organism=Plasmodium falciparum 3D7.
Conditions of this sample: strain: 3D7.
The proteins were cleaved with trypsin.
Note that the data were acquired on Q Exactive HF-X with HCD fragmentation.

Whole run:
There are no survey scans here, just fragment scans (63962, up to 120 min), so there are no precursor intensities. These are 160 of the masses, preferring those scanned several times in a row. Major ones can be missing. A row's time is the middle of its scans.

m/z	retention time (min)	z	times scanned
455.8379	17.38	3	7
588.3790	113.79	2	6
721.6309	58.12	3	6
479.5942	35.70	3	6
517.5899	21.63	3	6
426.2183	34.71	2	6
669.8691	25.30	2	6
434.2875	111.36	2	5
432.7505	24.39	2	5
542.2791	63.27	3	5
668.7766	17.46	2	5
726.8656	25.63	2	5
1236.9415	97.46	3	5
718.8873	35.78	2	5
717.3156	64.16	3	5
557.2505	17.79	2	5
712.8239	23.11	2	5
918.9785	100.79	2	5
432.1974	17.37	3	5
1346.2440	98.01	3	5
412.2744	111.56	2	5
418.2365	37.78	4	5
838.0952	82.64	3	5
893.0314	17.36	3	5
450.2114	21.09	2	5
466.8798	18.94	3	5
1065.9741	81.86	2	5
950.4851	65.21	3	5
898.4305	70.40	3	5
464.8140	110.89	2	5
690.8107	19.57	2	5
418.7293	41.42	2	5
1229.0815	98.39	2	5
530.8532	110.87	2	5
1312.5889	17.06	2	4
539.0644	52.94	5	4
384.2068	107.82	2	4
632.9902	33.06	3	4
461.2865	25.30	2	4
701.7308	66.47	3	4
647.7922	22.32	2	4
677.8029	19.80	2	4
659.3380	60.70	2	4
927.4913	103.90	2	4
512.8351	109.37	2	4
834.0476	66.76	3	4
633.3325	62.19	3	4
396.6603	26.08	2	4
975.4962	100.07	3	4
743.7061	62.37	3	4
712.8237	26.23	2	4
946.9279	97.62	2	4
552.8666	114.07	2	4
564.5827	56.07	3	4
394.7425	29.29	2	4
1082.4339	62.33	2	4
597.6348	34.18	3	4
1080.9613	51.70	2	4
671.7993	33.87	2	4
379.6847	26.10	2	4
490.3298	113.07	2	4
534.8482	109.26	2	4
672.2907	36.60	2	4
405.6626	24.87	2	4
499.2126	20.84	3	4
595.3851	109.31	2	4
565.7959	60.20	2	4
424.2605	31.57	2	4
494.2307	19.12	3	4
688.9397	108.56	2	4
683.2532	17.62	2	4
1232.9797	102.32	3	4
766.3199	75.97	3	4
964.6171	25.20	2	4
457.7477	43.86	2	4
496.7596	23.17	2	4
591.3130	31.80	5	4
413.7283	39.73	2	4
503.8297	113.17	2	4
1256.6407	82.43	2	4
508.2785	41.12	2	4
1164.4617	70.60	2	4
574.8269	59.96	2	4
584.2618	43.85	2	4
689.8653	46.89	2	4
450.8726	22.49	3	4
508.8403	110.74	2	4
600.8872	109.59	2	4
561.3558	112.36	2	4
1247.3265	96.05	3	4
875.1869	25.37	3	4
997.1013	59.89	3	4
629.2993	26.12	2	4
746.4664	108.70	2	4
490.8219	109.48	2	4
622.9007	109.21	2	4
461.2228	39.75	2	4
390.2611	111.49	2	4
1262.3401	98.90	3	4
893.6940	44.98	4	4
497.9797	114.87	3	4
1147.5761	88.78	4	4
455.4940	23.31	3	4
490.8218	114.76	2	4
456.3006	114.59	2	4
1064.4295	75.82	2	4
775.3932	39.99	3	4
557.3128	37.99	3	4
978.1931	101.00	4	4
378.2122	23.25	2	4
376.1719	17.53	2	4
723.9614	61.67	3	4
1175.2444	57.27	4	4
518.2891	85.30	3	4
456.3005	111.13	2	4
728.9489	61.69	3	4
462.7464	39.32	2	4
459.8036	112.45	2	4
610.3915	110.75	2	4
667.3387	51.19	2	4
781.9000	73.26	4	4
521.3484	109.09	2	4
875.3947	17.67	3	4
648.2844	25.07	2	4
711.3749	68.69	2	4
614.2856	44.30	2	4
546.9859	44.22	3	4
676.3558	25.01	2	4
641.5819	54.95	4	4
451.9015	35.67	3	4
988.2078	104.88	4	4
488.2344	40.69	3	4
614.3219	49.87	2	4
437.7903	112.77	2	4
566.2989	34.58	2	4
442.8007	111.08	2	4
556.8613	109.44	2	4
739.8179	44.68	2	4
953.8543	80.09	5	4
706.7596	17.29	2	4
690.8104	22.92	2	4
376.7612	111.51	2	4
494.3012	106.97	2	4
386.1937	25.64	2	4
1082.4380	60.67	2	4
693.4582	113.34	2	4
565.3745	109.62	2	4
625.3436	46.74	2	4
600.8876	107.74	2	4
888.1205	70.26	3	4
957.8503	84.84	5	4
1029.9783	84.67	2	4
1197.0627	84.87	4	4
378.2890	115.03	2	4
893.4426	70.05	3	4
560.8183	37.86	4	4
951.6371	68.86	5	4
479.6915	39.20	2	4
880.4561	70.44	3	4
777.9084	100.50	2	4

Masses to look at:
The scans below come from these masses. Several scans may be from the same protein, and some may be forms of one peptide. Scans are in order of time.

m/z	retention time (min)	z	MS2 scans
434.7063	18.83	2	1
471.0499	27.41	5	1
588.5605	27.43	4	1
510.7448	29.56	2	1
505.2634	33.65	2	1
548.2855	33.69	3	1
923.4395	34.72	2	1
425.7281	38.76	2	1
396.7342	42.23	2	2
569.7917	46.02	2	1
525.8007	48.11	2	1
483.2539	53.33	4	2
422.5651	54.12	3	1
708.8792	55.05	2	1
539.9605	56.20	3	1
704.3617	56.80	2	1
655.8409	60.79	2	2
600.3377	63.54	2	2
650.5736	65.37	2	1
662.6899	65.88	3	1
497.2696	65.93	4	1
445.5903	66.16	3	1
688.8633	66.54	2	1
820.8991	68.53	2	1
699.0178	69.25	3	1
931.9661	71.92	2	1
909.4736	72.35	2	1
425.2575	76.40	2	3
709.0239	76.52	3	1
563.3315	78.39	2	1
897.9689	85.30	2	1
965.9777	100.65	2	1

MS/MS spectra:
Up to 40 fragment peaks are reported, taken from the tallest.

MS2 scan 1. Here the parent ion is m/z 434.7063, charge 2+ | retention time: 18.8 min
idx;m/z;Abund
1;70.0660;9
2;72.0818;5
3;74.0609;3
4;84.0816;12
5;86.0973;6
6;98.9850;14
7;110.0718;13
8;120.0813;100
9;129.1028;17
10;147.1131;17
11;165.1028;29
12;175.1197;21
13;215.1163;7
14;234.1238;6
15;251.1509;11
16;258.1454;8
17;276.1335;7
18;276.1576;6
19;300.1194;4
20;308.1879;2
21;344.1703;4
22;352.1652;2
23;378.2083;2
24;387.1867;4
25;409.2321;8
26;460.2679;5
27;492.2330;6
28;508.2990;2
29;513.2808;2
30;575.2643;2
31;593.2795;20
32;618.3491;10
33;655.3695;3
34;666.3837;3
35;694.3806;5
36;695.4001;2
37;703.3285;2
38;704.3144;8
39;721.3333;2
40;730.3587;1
Best match: FQTSEEK (prob. 0.99)
Fragment matches: 74.0609 [Imm-T] | 84.0816 [Imm-K-NH3] | 120.0813 [Imm-F] | 129.1028 [y1-H2O] | 147.1131 [y1] | 258.1454 [y2-H2O] | 276.1335 [b2] | 276.1576 [y2] | 352.1652 [y6-H2O++] | 387.1867 [y3-H2O] | 492.2330 [y4] | 575.2643 [y5-H2O] | 593.2795 [y5] | 703.3285 [y6-H2O] | 704.3144 [y6-NH3] | 721.3333 [y6]
Further peaks fit a co-eluting peptide: GRFVPHR, 2+, precursor 434.75. Ions: 175.1197 [y1] | 409.2321 [y3] | 460.2679 [b4] | 508.2990 [y4] | 655.3695 [y5] | 694.3806 [b6]

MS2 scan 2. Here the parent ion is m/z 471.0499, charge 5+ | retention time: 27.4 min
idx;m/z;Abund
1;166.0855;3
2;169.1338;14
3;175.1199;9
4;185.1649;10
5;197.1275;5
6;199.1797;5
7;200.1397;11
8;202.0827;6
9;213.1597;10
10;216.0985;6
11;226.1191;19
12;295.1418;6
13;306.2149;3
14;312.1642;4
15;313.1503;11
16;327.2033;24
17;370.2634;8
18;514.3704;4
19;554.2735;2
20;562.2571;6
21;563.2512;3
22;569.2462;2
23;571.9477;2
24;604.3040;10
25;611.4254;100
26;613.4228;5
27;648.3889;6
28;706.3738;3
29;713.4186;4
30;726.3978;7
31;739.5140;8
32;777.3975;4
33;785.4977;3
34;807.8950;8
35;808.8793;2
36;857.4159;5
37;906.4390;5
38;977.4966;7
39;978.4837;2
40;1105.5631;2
Best match: IVNITPVNEEHKAEASKEQSK (prob. 0.99)
Fragment matches: 185.1649 [a2] | 213.1597 [b2] | 327.2033 [b3] | 571.9477 [y15+++] | 604.3040 [y16+++] | 706.3738 [y6] | 777.3975 [y7] | 807.8950 [y14++] | 857.4159 [y15++] | 906.4390 [y8] | 977.4966 [y9] | 1105.5631 [y10]

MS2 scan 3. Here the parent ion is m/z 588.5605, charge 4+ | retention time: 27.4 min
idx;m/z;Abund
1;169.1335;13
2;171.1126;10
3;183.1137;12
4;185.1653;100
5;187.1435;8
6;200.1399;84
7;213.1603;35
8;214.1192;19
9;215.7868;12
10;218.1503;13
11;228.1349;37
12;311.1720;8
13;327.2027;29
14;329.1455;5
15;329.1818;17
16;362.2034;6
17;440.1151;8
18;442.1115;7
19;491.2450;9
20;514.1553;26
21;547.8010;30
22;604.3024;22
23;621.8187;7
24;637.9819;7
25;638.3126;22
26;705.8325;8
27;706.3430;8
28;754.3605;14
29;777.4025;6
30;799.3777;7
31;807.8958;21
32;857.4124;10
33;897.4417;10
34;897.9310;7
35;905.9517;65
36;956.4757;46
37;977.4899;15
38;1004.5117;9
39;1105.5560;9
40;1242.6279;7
The same neutral mass as scan 2, at another charge and at about the same time. Recurring here: that scan's b2, b3, y7, y9, y14++, y15++ and y16+++.
Best match: IVNITPVNEEHKAEASKEQSK (prob. 0.99)
Fragment matches: 185.1653 [a2] | 200.1399 [int KA] | 213.1603 [b2] | 214.1192 [int VN] | 228.1349 [int NI] | 311.1720 [int PVN] | 327.2027 [b3] | 329.1818 [int NIT] | 362.2034 [y3] | 491.2450 [y4] | 604.3024 [y16+++] | 621.8187 [y11++] | 637.9819 [y17+++] | 777.4025 [y7] | 799.3777 [y14-NH3++] | 807.8958 [y14++] | 857.4124 [y15++] | 897.4417 [y16-NH3++] | 905.9517 [y16++] | 956.4757 [y17++] | 977.4899 [y9] | 1004.5117 [y18-NH3++] | 1242.6279 [y11]

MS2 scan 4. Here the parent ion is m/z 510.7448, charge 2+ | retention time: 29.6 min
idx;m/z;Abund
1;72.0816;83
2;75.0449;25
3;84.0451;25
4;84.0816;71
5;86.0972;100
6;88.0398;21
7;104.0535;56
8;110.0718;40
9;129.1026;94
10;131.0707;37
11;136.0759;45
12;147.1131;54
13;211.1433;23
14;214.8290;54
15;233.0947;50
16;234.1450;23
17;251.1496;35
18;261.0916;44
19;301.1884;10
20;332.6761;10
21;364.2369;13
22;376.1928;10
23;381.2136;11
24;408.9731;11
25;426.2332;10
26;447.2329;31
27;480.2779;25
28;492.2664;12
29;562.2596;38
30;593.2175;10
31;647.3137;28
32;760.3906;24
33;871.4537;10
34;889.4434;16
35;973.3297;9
Best match: MEIHEFSK (prob. 0.99)
Fragment matches: 84.0451 [Imm-E-H2O] | 84.0816 [Imm-K-NH3] | 86.0972 [Imm-L/I] | 104.0535 [Imm-M] | 110.0718 [Imm-H] | 129.1026 [y1-H2O] | 147.1131 [y1] | 233.0947 [a2] | 234.1450 [y2] | 261.0916 [b2] | 381.2136 [y3] | 647.3137 [y5] | 889.4434 [y7]

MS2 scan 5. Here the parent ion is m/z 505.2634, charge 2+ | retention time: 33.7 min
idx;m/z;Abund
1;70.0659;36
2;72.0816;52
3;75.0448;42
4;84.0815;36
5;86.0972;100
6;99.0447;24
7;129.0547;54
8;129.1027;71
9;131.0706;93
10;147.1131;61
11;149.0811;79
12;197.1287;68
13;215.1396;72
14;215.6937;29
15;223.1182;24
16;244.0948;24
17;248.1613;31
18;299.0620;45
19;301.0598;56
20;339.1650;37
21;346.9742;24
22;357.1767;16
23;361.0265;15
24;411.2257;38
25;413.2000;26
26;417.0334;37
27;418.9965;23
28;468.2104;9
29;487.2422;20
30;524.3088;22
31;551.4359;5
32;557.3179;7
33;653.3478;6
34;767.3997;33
Best match: EINEIYTK (prob. 0.99)
Fragment matches: 84.0815 [Imm-K-NH3] | 86.0972 [Imm-L/I] | 129.1027 [y1-H2O] | 147.1131 [y1] | 215.1396 [a2] | 248.1613 [y2] | 339.1650 [b3-H2O] | 357.1767 [b3] | 411.2257 [y3] | 468.2104 [b4-H2O] | 524.3088 [y4] | 653.3478 [y5] | 767.3997 [y6]

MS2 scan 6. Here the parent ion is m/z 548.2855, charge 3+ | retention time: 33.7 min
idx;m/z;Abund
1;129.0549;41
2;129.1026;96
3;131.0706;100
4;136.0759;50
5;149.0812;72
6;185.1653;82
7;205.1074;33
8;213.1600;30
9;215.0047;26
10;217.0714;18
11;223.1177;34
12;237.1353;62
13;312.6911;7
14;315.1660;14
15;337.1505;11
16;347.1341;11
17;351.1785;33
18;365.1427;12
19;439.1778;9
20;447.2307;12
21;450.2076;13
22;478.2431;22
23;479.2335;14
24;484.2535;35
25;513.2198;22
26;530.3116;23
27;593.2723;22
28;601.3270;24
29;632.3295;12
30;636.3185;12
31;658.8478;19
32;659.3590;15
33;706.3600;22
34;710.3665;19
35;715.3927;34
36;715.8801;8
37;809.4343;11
Best match: KAHIMEVQINGGSMK (prob. 0.90)
Fragment matches: 129.1026 [y1-H2O] | 479.2335 [y5] | 593.2723 [y6] | 706.3600 [y7] | 710.3665 [b6] | 809.4343 [b7]

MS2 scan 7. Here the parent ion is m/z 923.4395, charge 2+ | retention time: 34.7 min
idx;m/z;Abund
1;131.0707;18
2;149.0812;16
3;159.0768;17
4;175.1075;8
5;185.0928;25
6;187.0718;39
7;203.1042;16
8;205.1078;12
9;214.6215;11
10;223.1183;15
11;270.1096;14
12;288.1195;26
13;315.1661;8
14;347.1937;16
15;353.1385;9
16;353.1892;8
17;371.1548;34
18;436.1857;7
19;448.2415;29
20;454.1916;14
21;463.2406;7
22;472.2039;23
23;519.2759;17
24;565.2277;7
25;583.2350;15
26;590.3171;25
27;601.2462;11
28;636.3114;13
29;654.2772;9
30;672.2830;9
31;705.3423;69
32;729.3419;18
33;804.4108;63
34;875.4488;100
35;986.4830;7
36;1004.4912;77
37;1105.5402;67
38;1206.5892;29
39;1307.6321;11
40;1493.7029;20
Best match: EDNLEIDVQINDTAEK (prob. 0.75) or another sequence or form (prob. 0.25)
Fragment matches: 347.1937 [y3] | 448.2415 [y4] | 454.1916 [b4-H2O] | 472.2039 [b4] | 583.2350 [b5-H2O] | 601.2462 [b5]

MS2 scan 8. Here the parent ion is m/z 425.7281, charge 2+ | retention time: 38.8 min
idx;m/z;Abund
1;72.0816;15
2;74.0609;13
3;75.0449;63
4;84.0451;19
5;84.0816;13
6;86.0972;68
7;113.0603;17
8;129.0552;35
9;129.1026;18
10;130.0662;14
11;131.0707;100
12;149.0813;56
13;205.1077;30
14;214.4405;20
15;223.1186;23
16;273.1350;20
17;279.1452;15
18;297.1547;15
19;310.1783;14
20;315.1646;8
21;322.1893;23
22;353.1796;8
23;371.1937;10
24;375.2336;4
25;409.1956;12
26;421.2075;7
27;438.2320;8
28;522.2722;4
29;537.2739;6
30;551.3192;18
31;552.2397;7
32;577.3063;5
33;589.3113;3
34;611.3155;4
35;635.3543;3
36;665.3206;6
Best match: no peptide assigned

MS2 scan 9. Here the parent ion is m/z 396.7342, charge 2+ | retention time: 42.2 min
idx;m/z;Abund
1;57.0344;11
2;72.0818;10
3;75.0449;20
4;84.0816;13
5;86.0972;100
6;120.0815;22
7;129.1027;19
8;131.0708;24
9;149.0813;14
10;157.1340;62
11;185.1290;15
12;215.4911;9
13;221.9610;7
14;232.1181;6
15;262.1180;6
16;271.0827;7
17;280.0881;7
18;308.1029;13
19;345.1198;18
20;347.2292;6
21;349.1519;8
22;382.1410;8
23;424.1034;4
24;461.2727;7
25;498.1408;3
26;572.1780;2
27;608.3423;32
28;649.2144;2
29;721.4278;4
Best match: ALFNSLK (prob. 0.95)
Fragment matches: 84.0816 [Imm-K-NH3] | 86.0972 [Imm-L/I] | 120.0815 [Imm-F] | 129.1027 [y1-H2O] | 157.1340 [a2] | 185.1290 [b2] | 262.1180 [int FN] | 347.2292 [y3] | 349.1519 [int FNS] | 461.2727 [y4] | 608.3423 [y5] | 721.4278 [y6]

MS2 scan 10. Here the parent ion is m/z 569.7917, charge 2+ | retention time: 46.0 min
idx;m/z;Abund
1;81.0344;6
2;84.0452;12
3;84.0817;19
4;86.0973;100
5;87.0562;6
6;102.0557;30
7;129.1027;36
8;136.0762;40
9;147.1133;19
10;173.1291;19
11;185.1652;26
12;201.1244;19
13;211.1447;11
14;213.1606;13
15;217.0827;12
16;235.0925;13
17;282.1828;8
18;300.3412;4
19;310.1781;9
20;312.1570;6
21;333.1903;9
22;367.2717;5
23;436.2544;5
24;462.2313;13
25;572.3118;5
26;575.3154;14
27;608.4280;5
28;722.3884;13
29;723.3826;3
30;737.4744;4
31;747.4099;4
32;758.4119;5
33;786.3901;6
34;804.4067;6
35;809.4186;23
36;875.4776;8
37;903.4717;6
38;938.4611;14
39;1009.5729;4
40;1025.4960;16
Best match: LSESFIESAR (prob. 0.99)
Fragment matches: 84.0452 [Imm-E-H2O] | 86.0973 [Imm-L/I] | 102.0557 [Imm-E] | 173.1291 [a2] | 201.1244 [b2] | 217.0827 [int SE] | 312.1570 [b3-H2O] | 333.1903 [y3] | 462.2313 [y4] | 575.3154 [y5] | 722.3884 [y6] | 809.4186 [y7] | 938.4611 [y8] | 1025.4960 [y9]

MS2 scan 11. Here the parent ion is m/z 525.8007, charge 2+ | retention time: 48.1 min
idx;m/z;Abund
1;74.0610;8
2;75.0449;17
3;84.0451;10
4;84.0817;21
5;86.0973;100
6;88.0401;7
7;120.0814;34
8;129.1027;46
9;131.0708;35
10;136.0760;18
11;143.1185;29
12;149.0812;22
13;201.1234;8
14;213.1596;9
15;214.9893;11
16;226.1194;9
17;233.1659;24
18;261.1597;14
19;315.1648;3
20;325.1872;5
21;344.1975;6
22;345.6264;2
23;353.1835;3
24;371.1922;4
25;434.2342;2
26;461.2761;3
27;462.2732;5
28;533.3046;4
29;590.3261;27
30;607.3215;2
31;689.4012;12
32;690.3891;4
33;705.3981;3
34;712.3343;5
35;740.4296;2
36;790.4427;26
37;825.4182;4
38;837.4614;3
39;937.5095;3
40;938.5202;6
Best match: IFTVGASSIR (prob. 0.99)
Fragment matches: 74.0610 [Imm-T] | 86.0973 [Imm-L/I] | 120.0814 [Imm-F] | 201.1234 [int TV] | 233.1659 [a2] | 261.1597 [b2] | 315.1648 [int VGAS] | 344.1975 [b3-H2O] | 461.2761 [b4] | 533.3046 [y5] | 590.3261 [y6] | 689.4012 [y7] | 790.4427 [y8] | 937.5095 [y9]

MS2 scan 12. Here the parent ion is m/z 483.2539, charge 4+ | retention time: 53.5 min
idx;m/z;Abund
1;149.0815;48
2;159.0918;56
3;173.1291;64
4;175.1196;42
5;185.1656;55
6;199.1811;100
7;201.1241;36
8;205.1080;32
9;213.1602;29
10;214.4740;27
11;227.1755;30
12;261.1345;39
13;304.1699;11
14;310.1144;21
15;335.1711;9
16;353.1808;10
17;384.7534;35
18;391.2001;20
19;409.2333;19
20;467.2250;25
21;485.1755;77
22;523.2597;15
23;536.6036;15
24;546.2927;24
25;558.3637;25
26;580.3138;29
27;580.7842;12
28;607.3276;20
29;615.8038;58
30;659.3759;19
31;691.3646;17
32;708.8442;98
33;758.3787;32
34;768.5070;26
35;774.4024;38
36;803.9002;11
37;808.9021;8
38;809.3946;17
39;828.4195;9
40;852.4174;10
Best match: ILSTVWANHVSDEFRR (prob. 0.99)
Fragment matches: 159.0918 [Imm-W] | 175.1196 [y1] | 199.1811 [a2] | 227.1755 [b2] | 304.1699 [y4++] | 523.2597 [y8++] | 607.3276 [y4] | 615.8038 [y10++] | 708.8442 [y11++] | 758.3787 [y12++] | 808.9021 [y13++] | 809.3946 [y6] | 852.4174 [y14++]

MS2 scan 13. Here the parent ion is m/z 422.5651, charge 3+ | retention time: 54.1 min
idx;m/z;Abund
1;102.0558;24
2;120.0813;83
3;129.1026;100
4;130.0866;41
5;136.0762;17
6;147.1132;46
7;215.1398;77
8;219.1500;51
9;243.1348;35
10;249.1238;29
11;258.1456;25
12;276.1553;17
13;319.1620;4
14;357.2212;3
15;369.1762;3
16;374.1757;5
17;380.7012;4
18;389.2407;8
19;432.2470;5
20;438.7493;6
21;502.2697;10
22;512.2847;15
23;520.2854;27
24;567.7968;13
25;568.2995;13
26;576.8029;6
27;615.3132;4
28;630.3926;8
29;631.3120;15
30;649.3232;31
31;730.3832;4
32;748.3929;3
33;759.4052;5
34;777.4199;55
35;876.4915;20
Best match: LEFVKEMLEK (prob. 0.99)
Fragment matches: 102.0558 [Imm-E] | 120.0813 [Imm-F] | 129.1026 [y1-H2O] | 130.0866 [y1-NH3] | 147.1132 [y1] | 215.1398 [a2] | 243.1348 [b2] | 258.1456 [y2-H2O] | 276.1553 [y2] | 374.1757 [int EML] | 380.7012 [y6-NH3++] | 389.2407 [y3] | 438.7493 [y7++] | 502.2697 [y4-H2O] | 512.2847 [y8++] | 520.2854 [y4] | 567.7968 [y9-H2O++] | 568.2995 [y9-H2O++ M+1] | 576.8029 [y9++] | 631.3120 [y5-H2O] | 649.3232 [y5] | 759.4052 [y6-H2O] | 777.4199 [y6] | 876.4915 [y7]

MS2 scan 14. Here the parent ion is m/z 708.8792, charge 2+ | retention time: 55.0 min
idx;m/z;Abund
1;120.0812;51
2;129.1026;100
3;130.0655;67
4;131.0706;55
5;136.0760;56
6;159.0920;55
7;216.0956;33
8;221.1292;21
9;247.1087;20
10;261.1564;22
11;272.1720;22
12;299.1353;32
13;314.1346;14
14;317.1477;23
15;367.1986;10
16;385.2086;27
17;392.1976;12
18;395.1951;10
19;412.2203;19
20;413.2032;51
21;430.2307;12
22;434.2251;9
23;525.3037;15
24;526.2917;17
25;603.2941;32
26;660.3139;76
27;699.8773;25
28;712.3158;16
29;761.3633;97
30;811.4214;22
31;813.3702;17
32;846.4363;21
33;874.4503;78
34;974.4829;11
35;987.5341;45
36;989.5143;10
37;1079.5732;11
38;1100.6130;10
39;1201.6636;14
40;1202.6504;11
Best match: QSTLLLTGPNMGGK (prob. 0.99)
Fragment matches: 129.1026 [y1-H2O] | 216.0956 [b2] | 261.1564 [y3] | 299.1353 [b3-H2O] | 317.1477 [b3] | 392.1976 [y4] | 412.2203 [b4-H2O] | 413.2032 [b4-NH3] | 430.2307 [b4] | 525.3037 [b5-H2O] | 526.2917 [b5-NH3] | 603.2941 [y6] | 660.3139 [y7] | 699.8773 [precursor-H2O++] | 761.3633 [y8] | 874.4503 [y9] | 987.5341 [y10] | 1100.6130 [y11] | 1201.6636 [y12]

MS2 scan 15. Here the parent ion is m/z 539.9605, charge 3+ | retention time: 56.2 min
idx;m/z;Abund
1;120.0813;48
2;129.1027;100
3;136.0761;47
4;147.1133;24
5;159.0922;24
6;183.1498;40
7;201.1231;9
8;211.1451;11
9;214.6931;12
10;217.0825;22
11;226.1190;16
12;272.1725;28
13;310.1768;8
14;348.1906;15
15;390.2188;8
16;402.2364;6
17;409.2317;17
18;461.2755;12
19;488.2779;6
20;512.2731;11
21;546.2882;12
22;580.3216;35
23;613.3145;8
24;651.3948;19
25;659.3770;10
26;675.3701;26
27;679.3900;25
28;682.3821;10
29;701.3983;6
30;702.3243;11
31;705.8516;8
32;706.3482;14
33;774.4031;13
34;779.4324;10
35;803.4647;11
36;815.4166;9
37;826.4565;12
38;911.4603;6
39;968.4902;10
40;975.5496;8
Best match: TDEKDLLKDVLSNK (prob. 0.99)
Fragment matches: 129.1027 [y1-H2O] | 147.1133 [y1] | 217.0825 [b2] | 348.1906 [y3] | 402.2364 [y7++] | 461.2755 [y4] | 675.3701 [y6] | 701.3983 [y12++] | 803.4647 [y7] | 815.4166 [b7]

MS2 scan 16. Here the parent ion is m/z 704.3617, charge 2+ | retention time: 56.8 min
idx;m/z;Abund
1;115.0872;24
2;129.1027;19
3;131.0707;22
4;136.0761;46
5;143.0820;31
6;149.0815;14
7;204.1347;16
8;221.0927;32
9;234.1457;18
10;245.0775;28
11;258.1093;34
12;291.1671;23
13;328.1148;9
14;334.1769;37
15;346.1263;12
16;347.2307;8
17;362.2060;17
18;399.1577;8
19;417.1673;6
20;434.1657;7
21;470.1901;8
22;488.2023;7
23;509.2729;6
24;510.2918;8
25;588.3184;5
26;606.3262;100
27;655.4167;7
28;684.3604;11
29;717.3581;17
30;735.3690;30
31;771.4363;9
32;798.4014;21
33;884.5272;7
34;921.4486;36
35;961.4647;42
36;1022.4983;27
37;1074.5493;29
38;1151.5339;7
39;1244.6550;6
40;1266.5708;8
Best match: YGILYNSSYISK (prob. 0.99)
Fragment matches: 129.1027 [y1-H2O] | 136.0761 [Imm-Y] | 221.0927 [b2] | 234.1457 [y2] | 334.1769 [b3] | 347.2307 [y3] | 510.2918 [y4] | 684.3604 [y6] | 798.4014 [y7] | 961.4647 [y8] | 1074.5493 [y9] | 1244.6550 [y11]
Further peaks fit a co-eluting peptide: AADETWEPFASGK, 2+, precursor 704.82. Ions: 143.0820 [b2] | 204.1347 [y2] | 258.1093 [b3] | 291.1671 [y3] | 362.2060 [y4] | 488.2023 [b5] | 509.2729 [y5] | 606.3262 [y6] | 735.3690 [y7] | 921.4486 [y8] | 1022.4983 [y9] | 1151.5339 [y10] | 1266.5708 [y11]

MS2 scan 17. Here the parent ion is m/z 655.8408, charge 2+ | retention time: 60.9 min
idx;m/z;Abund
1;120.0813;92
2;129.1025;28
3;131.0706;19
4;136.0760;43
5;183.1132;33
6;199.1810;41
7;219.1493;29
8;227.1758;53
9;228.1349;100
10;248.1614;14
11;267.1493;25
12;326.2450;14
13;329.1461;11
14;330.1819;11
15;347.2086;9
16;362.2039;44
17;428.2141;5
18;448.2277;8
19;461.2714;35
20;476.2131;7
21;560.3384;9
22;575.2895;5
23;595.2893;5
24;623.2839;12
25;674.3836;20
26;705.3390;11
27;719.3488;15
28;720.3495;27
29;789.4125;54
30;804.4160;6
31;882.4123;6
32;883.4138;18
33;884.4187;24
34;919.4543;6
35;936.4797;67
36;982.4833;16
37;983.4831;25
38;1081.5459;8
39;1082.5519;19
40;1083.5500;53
Best match: GAVFFDNVVNTK (prob. 0.99)
Fragment matches: 120.0813 [Imm-F] | 129.1025 [y1-H2O] | 228.1349 [b3] | 248.1614 [y2] | 329.1461 [int DNV] | 362.2039 [y3] | 428.2141 [int DNVV] | 461.2714 [y4] | 476.2131 [int FDNV] | 560.3384 [y5] | 674.3836 [y6] | 789.4125 [y7] | 919.4543 [y8-NH3] | 936.4797 [y8] | 1083.5500 [y9]

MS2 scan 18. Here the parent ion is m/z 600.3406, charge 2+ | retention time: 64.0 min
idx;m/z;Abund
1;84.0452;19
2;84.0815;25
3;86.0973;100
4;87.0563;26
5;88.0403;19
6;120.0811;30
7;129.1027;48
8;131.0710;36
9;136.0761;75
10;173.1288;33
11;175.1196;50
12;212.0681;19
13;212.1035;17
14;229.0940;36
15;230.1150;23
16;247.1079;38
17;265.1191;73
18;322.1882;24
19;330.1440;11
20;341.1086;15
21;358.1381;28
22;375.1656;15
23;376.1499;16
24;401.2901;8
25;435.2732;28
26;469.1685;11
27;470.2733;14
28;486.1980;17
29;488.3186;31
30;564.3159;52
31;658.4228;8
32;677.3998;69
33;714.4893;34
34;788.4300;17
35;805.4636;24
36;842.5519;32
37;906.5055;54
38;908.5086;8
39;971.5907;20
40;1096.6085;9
Best match: NNEQILSLIR (prob. 0.99)
Fragment matches: 84.0452 [Imm-E-H2O] | 86.0973 [Imm-L/I] | 87.0563 [a1] | 175.1196 [y1] | 212.0681 [b2-NH3] | 229.0940 [b2] | 330.1440 [a3] | 341.1086 [b3-NH3] | 358.1381 [b3] | 401.2901 [y3] | 469.1685 [b4-NH3] | 486.1980 [b4] | 488.3186 [y4] | 714.4893 [y6] | 842.5519 [y7] | 971.5907 [y8]
Further peaks fit a co-eluting peptide: EYTQLEIFR, 2+, precursor 599.81. Ions: 322.1882 [y2] | 435.2732 [y3] | 564.3159 [y4] | 677.3998 [y5] | 805.4636 [y6] | 906.5055 [y7]

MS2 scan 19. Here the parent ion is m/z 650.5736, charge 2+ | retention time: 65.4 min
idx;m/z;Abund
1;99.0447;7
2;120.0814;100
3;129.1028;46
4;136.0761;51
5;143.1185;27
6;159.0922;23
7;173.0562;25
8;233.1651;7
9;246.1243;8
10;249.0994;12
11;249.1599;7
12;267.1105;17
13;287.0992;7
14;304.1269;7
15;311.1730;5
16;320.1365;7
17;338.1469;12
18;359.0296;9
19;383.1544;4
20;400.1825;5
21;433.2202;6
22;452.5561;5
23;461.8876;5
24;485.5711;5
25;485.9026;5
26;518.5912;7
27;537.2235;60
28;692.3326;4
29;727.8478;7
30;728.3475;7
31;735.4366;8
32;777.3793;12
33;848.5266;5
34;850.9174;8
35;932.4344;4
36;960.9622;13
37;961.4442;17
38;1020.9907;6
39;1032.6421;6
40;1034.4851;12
Best match: unassigned

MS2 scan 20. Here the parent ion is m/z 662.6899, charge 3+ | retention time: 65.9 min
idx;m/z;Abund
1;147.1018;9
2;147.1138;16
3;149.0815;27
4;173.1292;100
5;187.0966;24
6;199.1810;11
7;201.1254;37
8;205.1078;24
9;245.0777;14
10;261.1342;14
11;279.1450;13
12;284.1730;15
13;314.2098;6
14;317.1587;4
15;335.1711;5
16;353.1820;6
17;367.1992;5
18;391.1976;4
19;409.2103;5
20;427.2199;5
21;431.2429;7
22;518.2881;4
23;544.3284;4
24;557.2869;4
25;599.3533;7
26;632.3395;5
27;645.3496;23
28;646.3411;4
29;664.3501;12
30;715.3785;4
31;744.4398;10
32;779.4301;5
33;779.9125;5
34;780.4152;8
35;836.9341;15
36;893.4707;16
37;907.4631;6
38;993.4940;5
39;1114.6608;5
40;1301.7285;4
Best match: SLLNEEADEKLVTLFHK (prob. 0.99)
Fragment matches: 147.1138 [y1] | 173.1292 [a2] | 201.1254 [b2] | 245.0777 [int DE] | 284.1730 [y2] | 314.2098 [b3] | 431.2429 [y3] | 544.3284 [y4] | 557.2869 [b5] | 715.3785 [y12++] | 744.4398 [y6] | 779.9125 [y13++] | 780.4152 [y13++ M+1] | 836.9341 [y14++] | 893.4707 [y15++] | 1114.6608 [y9]

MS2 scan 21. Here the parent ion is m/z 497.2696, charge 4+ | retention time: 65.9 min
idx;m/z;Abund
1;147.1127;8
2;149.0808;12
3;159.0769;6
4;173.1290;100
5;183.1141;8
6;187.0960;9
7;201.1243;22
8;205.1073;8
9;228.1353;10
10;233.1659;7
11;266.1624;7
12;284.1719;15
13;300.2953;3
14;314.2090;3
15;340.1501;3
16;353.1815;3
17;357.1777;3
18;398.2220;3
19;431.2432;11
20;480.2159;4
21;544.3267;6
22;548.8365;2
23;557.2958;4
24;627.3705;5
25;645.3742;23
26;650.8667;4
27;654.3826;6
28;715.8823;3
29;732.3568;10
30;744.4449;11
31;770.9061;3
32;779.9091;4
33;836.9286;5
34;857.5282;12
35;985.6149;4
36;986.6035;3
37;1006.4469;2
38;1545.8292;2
Same neutral mass as scan 20, in a different charge state and at about the same time. The peaks in common include that scan's b5, y1, y2, y3, y4, y6, y13++ and y14++.
Best match: SLLNEEADEKLVTLFHK (prob. 0.99)
Fragment matches: 147.1127 [y1] | 173.1290 [a2] | 183.1141 [b2-H2O] | 201.1243 [b2] | 228.1353 [int LN] | 266.1624 [y2-H2O] | 284.1719 [y2] | 314.2090 [b3] | 357.1777 [int LNE] | 398.2220 [int LFH] | 431.2432 [y3] | 544.3267 [y4] | 548.8365 [y9-H2O++] | 557.2958 [b5] | 627.3705 [y5-H2O] | 645.3742 [y5] | 650.8667 [y11++] | 744.4449 [y6] | 770.9061 [y13-H2O++] | 779.9091 [y13++] | 836.9286 [y14++] | 857.5282 [y7] | 985.6149 [y8]

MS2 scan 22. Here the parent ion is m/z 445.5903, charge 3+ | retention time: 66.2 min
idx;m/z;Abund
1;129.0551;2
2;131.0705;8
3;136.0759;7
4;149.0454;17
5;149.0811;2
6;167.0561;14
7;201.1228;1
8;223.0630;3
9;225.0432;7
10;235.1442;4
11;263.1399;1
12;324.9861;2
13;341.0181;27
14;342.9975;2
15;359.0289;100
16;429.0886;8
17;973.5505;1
Best match: YVVDLEDIIKK (prob. 0.60) or another sequence or form (prob. 0.40)
Fragment matches: 136.0759 [Imm-Y] | 235.1442 [a2] | 263.1399 [b2] | 973.5505 [y8]

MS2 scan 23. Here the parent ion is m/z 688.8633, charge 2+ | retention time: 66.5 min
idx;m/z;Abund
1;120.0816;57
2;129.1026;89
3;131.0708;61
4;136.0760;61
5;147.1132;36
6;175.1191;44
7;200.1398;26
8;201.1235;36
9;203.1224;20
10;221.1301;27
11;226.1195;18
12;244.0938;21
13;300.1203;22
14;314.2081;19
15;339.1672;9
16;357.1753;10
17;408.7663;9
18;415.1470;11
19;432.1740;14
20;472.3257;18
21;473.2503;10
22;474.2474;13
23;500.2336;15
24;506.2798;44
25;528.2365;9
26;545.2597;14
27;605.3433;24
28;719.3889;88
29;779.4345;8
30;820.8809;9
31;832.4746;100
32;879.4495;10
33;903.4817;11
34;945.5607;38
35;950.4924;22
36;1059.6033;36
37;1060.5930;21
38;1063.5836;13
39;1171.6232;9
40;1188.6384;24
Best match: TSENLLNVSLMR (prob. 0.99)
Fragment matches: 175.1191 [y1] | 201.1235 [int SL] | 244.0938 [int EN] | 300.1203 [b3-H2O] | 339.1672 [int ENL-H2O] | 357.1753 [int ENL] | 415.1470 [b4-NH3] | 432.1740 [b4] | 506.2798 [y4] | 528.2365 [b5-NH3] | 545.2597 [b5] | 605.3433 [y5] | 719.3889 [y6] | 832.4746 [y7] | 945.5607 [y8] | 1059.6033 [y9] | 1171.6232 [y10-NH3] | 1188.6384 [y10]

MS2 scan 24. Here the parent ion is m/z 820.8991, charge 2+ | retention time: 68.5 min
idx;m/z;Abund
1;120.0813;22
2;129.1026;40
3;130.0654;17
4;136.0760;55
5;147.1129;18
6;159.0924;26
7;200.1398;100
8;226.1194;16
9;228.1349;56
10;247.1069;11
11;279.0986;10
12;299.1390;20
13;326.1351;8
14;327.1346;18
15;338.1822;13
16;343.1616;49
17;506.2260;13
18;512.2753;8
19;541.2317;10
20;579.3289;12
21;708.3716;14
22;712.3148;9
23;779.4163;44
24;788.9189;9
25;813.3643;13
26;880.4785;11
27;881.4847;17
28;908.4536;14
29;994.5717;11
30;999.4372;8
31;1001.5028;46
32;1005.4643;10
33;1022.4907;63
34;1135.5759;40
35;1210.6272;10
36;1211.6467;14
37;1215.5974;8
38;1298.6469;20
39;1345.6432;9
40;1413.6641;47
Best match: NIDYINEAEQIYR (prob. 0.99)
Fragment matches: 136.0760 [Imm-Y] | 200.1398 [a2] | 228.1349 [b2] | 279.0986 [int DY] | 326.1351 [b3-NH3] | 338.1822 [y2] | 343.1616 [b3] | 506.2260 [b4] | 579.3289 [y4] | 708.3716 [y5] | 779.4163 [y6] | 908.4536 [y7] | 1005.4643 [y8-NH3] | 1022.4907 [y8] | 1135.5759 [y9] | 1298.6469 [y10] | 1413.6641 [y11]

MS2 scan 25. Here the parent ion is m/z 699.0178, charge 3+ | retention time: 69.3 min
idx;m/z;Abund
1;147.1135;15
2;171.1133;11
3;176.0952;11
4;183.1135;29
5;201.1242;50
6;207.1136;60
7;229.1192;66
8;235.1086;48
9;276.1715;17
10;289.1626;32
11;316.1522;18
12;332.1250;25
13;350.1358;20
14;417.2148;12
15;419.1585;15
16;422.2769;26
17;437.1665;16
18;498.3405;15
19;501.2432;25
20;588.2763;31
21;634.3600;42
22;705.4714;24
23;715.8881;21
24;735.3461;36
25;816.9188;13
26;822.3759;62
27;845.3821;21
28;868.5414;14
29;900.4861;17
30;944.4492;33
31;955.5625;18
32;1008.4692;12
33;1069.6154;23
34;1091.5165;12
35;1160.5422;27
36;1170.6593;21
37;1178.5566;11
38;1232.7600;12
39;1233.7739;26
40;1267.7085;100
Best match: IDSFSDYPTNSYGLIFKK (prob. 0.99)
Fragment matches: 147.1135 [y1] | 171.1133 [int GL] | 201.1242 [a2] | 207.1136 [int SF-CO] | 229.1192 [b2] | 235.1086 [int SF] | 276.1715 [int FK] | 316.1522 [b3] | 332.1250 [int DSF-H2O] | 350.1358 [int DSF] | 422.2769 [y3] | 437.1665 [int DSFS] | 634.3600 [y11++] | 705.4714 [y6] | 715.8881 [y12++] | 816.9188 [y14++] | 868.5414 [y7] | 955.5625 [y8] | 1069.6154 [y9] | 1170.6593 [y10] | 1267.7085 [y11]

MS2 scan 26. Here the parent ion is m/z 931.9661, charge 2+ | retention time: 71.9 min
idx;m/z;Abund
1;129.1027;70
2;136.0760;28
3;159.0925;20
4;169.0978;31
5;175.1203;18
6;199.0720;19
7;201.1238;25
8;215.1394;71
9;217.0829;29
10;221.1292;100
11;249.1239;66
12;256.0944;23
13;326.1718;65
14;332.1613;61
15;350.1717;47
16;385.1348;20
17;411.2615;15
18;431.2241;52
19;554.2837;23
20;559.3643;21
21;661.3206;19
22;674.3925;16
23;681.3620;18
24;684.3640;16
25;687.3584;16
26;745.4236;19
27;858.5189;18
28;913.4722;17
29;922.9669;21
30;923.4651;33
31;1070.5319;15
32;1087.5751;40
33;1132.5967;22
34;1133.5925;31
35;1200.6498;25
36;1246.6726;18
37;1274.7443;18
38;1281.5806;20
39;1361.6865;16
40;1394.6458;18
Best match: QFSGDQLNDLADTAIVR (prob. 0.90)
Fragment matches: 175.1203 [y1] | 559.3643 [y5] | 674.3925 [y6] | 745.4236 [y7] | 858.5189 [y8] | 922.9669 [precursor-H2O++] | 923.4651 [precursor-NH3++] | 1070.5319 [y10-NH3] | 1087.5751 [y10] | 1200.6498 [y11]

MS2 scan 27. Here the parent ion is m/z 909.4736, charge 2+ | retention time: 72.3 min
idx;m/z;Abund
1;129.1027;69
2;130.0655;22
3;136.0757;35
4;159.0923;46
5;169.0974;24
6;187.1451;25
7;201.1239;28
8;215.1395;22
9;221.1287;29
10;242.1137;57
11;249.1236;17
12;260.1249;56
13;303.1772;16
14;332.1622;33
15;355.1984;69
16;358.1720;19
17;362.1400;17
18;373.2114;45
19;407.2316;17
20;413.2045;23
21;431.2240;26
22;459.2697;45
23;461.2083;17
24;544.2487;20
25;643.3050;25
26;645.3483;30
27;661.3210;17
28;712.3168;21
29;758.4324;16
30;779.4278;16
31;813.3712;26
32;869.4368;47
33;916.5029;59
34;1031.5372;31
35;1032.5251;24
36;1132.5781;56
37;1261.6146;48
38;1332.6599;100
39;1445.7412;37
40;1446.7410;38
Best match: SATIIAETDGTLWGVQR (prob. 0.99)
Fragment matches: 159.0923 [Imm-W] | 187.1451 [int TI-CO] | 215.1395 [int TI] | 242.1137 [b3-H2O] | 260.1249 [b3] | 303.1772 [y2] | 355.1984 [b4-H2O] | 373.2114 [b4] | 459.2697 [y4] | 645.3483 [y5] | 758.4324 [y6] | 916.5029 [y8] | 1031.5372 [y9] | 1132.5781 [y10] | 1261.6146 [y11] | 1332.6599 [y12] | 1445.7412 [y13] | 1446.7410 [y13 M+1]

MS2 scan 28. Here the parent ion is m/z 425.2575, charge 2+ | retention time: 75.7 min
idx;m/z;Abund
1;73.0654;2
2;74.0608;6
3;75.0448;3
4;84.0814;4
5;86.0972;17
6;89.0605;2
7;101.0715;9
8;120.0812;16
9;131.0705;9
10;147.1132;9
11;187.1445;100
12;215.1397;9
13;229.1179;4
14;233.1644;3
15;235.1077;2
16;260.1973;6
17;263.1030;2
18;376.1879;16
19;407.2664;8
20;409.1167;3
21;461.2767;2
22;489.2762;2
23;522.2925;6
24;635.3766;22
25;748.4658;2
Best match: TLLDFLK (prob. 0.99)
Fragment matches: 74.0608 [a1] | 84.0814 [Imm-K-NH3] | 86.0972 [Imm-L/I] | 120.0812 [Imm-F] | 147.1132 [y1] | 187.1445 [a2] | 215.1397 [b2] | 229.1179 [int LD] | 235.1077 [int DF-CO] | 260.1973 [y2] | 263.1030 [int DF] | 376.1879 [int LDF] | 407.2664 [y3] | 522.2925 [y4] | 635.3766 [y5] | 748.4658 [y6]

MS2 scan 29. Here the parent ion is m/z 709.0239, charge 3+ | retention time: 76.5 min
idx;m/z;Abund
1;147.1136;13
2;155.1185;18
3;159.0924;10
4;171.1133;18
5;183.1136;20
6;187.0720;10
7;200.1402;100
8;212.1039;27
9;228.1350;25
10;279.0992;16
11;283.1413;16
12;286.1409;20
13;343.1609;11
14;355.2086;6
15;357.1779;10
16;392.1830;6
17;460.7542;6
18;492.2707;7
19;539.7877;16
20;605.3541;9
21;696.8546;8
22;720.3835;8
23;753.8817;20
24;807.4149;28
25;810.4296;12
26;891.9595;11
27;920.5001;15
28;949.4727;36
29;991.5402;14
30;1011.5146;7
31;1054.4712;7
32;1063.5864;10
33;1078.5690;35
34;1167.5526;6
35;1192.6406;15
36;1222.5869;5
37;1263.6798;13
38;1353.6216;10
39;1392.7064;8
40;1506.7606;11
Compared with scan 24, the neutral mass is about 484.27 Da heavier. The peaks in common include scan 24's b2 and b3. Shifted by that mass: scan 24's y4 to 1063.5864 (y8 here), y5 to 1192.6406 (y9 here), y6 to 1263.6798 (y10 here), y7 to 1392.7064 (y11 here), y8 to 1506.7606 (y12 here).
Best match: NIDYINEAEQIYRNELK (prob. 0.99)
Fragment matches: 147.1136 [y1] | 200.1402 [a2] | 228.1350 [b2] | 279.0992 [int DY] | 343.1609 [b3] | 357.1779 [int INE] | 392.1830 [int IDY] | 696.8546 [y11++] | 753.8817 [y12++] | 810.4296 [y13++] | 891.9595 [y14++] | 949.4727 [y15++] | 1063.5864 [y8] | 1192.6406 [y9] | 1263.6798 [y10] | 1392.7064 [y11] | 1506.7606 [y12]

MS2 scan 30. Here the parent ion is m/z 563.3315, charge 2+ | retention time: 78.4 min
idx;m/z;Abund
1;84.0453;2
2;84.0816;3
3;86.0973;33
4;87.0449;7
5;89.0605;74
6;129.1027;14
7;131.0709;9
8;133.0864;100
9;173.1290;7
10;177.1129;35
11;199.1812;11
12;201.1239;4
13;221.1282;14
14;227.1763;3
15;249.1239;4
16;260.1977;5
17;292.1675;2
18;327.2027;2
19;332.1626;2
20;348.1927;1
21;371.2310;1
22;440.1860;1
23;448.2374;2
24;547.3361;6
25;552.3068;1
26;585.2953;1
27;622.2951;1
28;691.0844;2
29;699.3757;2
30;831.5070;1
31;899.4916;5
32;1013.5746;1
Best match: LLSIFYELK (prob. 0.99)
Fragment matches: 84.0453 [Imm-E-H2O] | 84.0816 [Imm-K-NH3] | 86.0973 [Imm-L/I] | 129.1027 [y1-H2O] | 199.1812 [a2] | 227.1763 [b2] | 260.1977 [y2] | 371.2310 [y3-H2O] | 552.3068 [y4] | 699.3757 [y5] | 899.4916 [y7]

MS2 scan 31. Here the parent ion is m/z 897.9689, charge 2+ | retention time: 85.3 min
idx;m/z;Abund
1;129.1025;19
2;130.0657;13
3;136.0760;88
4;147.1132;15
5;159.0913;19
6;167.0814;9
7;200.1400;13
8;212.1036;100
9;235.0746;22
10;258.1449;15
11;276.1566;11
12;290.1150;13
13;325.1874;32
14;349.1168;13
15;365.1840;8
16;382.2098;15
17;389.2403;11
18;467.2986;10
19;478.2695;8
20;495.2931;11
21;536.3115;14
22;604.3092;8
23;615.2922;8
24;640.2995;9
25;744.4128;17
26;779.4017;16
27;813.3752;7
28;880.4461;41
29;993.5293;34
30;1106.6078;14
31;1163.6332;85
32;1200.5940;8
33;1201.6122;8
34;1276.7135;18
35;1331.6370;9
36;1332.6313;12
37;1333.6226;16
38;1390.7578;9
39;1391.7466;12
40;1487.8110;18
Best match: GSYPNIGLITNEFLEK (prob. 0.99)
Fragment matches: 129.1025 [y1-H2O] | 136.0760 [Imm-Y] | 147.1132 [y1] | 212.1036 [int PN] | 258.1449 [y2-H2O] | 276.1566 [y2] | 290.1150 [b3-H2O] | 325.1874 [int PNI] | 382.2098 [int PNIG] | 389.2403 [y3] | 495.2931 [int PNIGL] | 536.3115 [y4] | 744.4128 [y13++] | 779.4017 [y6] | 880.4461 [y7] | 993.5293 [y8] | 1106.6078 [y9] | 1163.6332 [y10] | 1276.7135 [y11] | 1390.7578 [y12] | 1487.8110 [y13]

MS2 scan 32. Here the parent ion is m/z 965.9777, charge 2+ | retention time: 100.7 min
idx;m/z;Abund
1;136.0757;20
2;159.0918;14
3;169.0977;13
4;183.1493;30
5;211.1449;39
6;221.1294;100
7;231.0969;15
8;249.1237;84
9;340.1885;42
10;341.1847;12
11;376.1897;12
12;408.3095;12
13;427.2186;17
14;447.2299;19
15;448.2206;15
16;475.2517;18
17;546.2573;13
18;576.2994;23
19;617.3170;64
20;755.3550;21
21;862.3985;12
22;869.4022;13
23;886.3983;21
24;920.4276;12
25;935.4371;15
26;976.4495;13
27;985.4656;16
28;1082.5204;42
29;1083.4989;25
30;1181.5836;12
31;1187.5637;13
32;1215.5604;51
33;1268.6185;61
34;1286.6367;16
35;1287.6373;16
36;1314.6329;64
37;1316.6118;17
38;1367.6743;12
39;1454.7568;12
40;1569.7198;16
Best match: TFIDSVSVFDMLTEAQK (prob. 0.99)
Fragment matches: 221.1294 [a2] | 249.1237 [b2] | 376.1897 [int FID] | 475.2517 [y4] | 546.2573 [b5-H2O] | 576.2994 [y5] | 935.4371 [y8] | 1082.5204 [y9] | 1181.5836 [y10] | 1268.6185 [y11] | 1367.6743 [y12]

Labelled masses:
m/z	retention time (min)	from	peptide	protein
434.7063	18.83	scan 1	FQTSEEK	60S ribosomal protein L3 (Q8IJC6)
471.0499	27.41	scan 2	IVNITPVNEEHKAEASKEQSK	Membrane associated histidine-rich protein 2 (Q8IDG8)
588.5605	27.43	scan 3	IVNITPVNEEHKAEASKEQSK	Membrane associated histidine-rich protein 2 (Q8IDG8)
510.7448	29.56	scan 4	MEIHEFSK	Haloacid dehalogenase-like hydrolase (Q8IJ74)
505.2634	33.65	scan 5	EINEIYTK	DNA mismatch repair protein (Q8I447)
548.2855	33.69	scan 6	KAHIMEVQINGGSMK	60S ribosomal protein L3 (Q8IJC6)
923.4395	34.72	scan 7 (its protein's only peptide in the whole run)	EDNLEIDVQINDTAEK (uncertain)	AAR2 protein, putative (Q8IER1), if the peptide is right (rests on one peptide)
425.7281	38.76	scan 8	unassigned	-
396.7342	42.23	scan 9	ALFNSLK	Nucleolar protein 56 (Q8III3)
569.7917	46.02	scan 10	LSESFIESAR	Malate:quinone oxidoreductase (C6KT09)
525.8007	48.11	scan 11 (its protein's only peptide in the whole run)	IFTVGASSIR	Origin recognition complex subunit 2 (Q8IC17) (rests on one peptide)
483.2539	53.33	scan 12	ILSTVWANHVSDEFRR	60S ribosomal protein L3 (Q8IJC6)
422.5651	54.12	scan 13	LEFVKEMLEK	60S ribosomal protein L3 (Q8IJC6)
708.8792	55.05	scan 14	QSTLLLTGPNMGGK	DNA mismatch repair protein (Q8I447)
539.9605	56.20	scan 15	TDEKDLLKDVLSNK	Exportin-7, putative (C0H530)
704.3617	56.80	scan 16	YGILYNSSYISK	Nucleolar protein 56 (Q8III3)
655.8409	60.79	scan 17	GAVFFDNVVNTK	DNA mismatch repair protein (Q8I447)
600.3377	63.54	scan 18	NNEQILSLIR	DNA mismatch repair protein (Q8I447)
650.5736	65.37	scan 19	unassigned	-
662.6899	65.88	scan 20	SLLNEEADEKLVTLFHK	DNA mismatch repair protein (Q8I447)
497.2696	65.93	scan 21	SLLNEEADEKLVTLFHK	DNA mismatch repair protein (Q8I447)
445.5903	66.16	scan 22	YVVDLEDIIKK (uncertain)	Uncharacterized protein (A0A143ZYA5), if the peptide is right
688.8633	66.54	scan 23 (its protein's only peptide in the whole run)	TSENLLNVSLMR	Phosphoinositide-binding protein, putative (Q8IBP4) (rests on one peptide)
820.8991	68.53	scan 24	NIDYINEAEQIYR	Nucleolar protein 56 (Q8III3)
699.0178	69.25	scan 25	IDSFSDYPTNSYGLIFKK	Nucleolar protein 56 (Q8III3)
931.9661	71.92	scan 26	QFSGDQLNDLADTAIVR	PKG
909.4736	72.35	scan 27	SATIIAETDGTLWGVQR	PKG
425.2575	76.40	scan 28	TLLDFLK	Malate:quinone oxidoreductase (C6KT09)
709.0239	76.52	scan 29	NIDYINEAEQIYRNELK	Nucleolar protein 56 (Q8III3)
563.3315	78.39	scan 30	LLSIFYELK	Exportin-7, putative (C0H530)
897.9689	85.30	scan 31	GSYPNIGLITNEFLEK	DNA mismatch repair protein (Q8I447)
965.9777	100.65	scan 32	TFIDSVSVFDMLTEAQK	PKG

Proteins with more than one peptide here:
- Scans 1, 6, 12 and 13: 4 peptides of 60S ribosomal protein L3 (PF3D7_1027800, Q8IJC6). These scans cover residues 101-116, 172-186, 189-198 and 367-373 of its 386 residues.
- Scans 5, 14, 17, 18, 20, 21 and 31: 6 peptides of DNA mismatch repair protein (PF3D7_0505500, Q8I447). These scans cover residues 510-517, 802-811, 837-848, 898-913, 1118-1131 and 1328-1344 of its 1350 residues.
- Scans 9, 16, 24, 25 and 29: 5 peptides of Nucleolar protein 56 (PF3D7_1118500, Q8III3). These scans cover residues 336-342, 350-361, 384-401 and 419-435 of its 594 residues.
- Scans 10 and 28: 2 peptides of Malate:quinone oxidoreductase (PF3D7_0616800, C6KT09). These scans cover residues 239-248 and 373-379 of its 521 residues.
- Scans 15 and 30: 2 peptides of Exportin-7, putative (PF3D7_0910100, C0H530). These scans cover residues 408-421 and 509-517 of its 1198 residues.
- Scans 26, 27 and 32: 3 peptides of cGMP-dependent protein kinase (PKG, Q8I719). These scans cover residues 133-149, 169-185 and 298-314 of its 853 residues.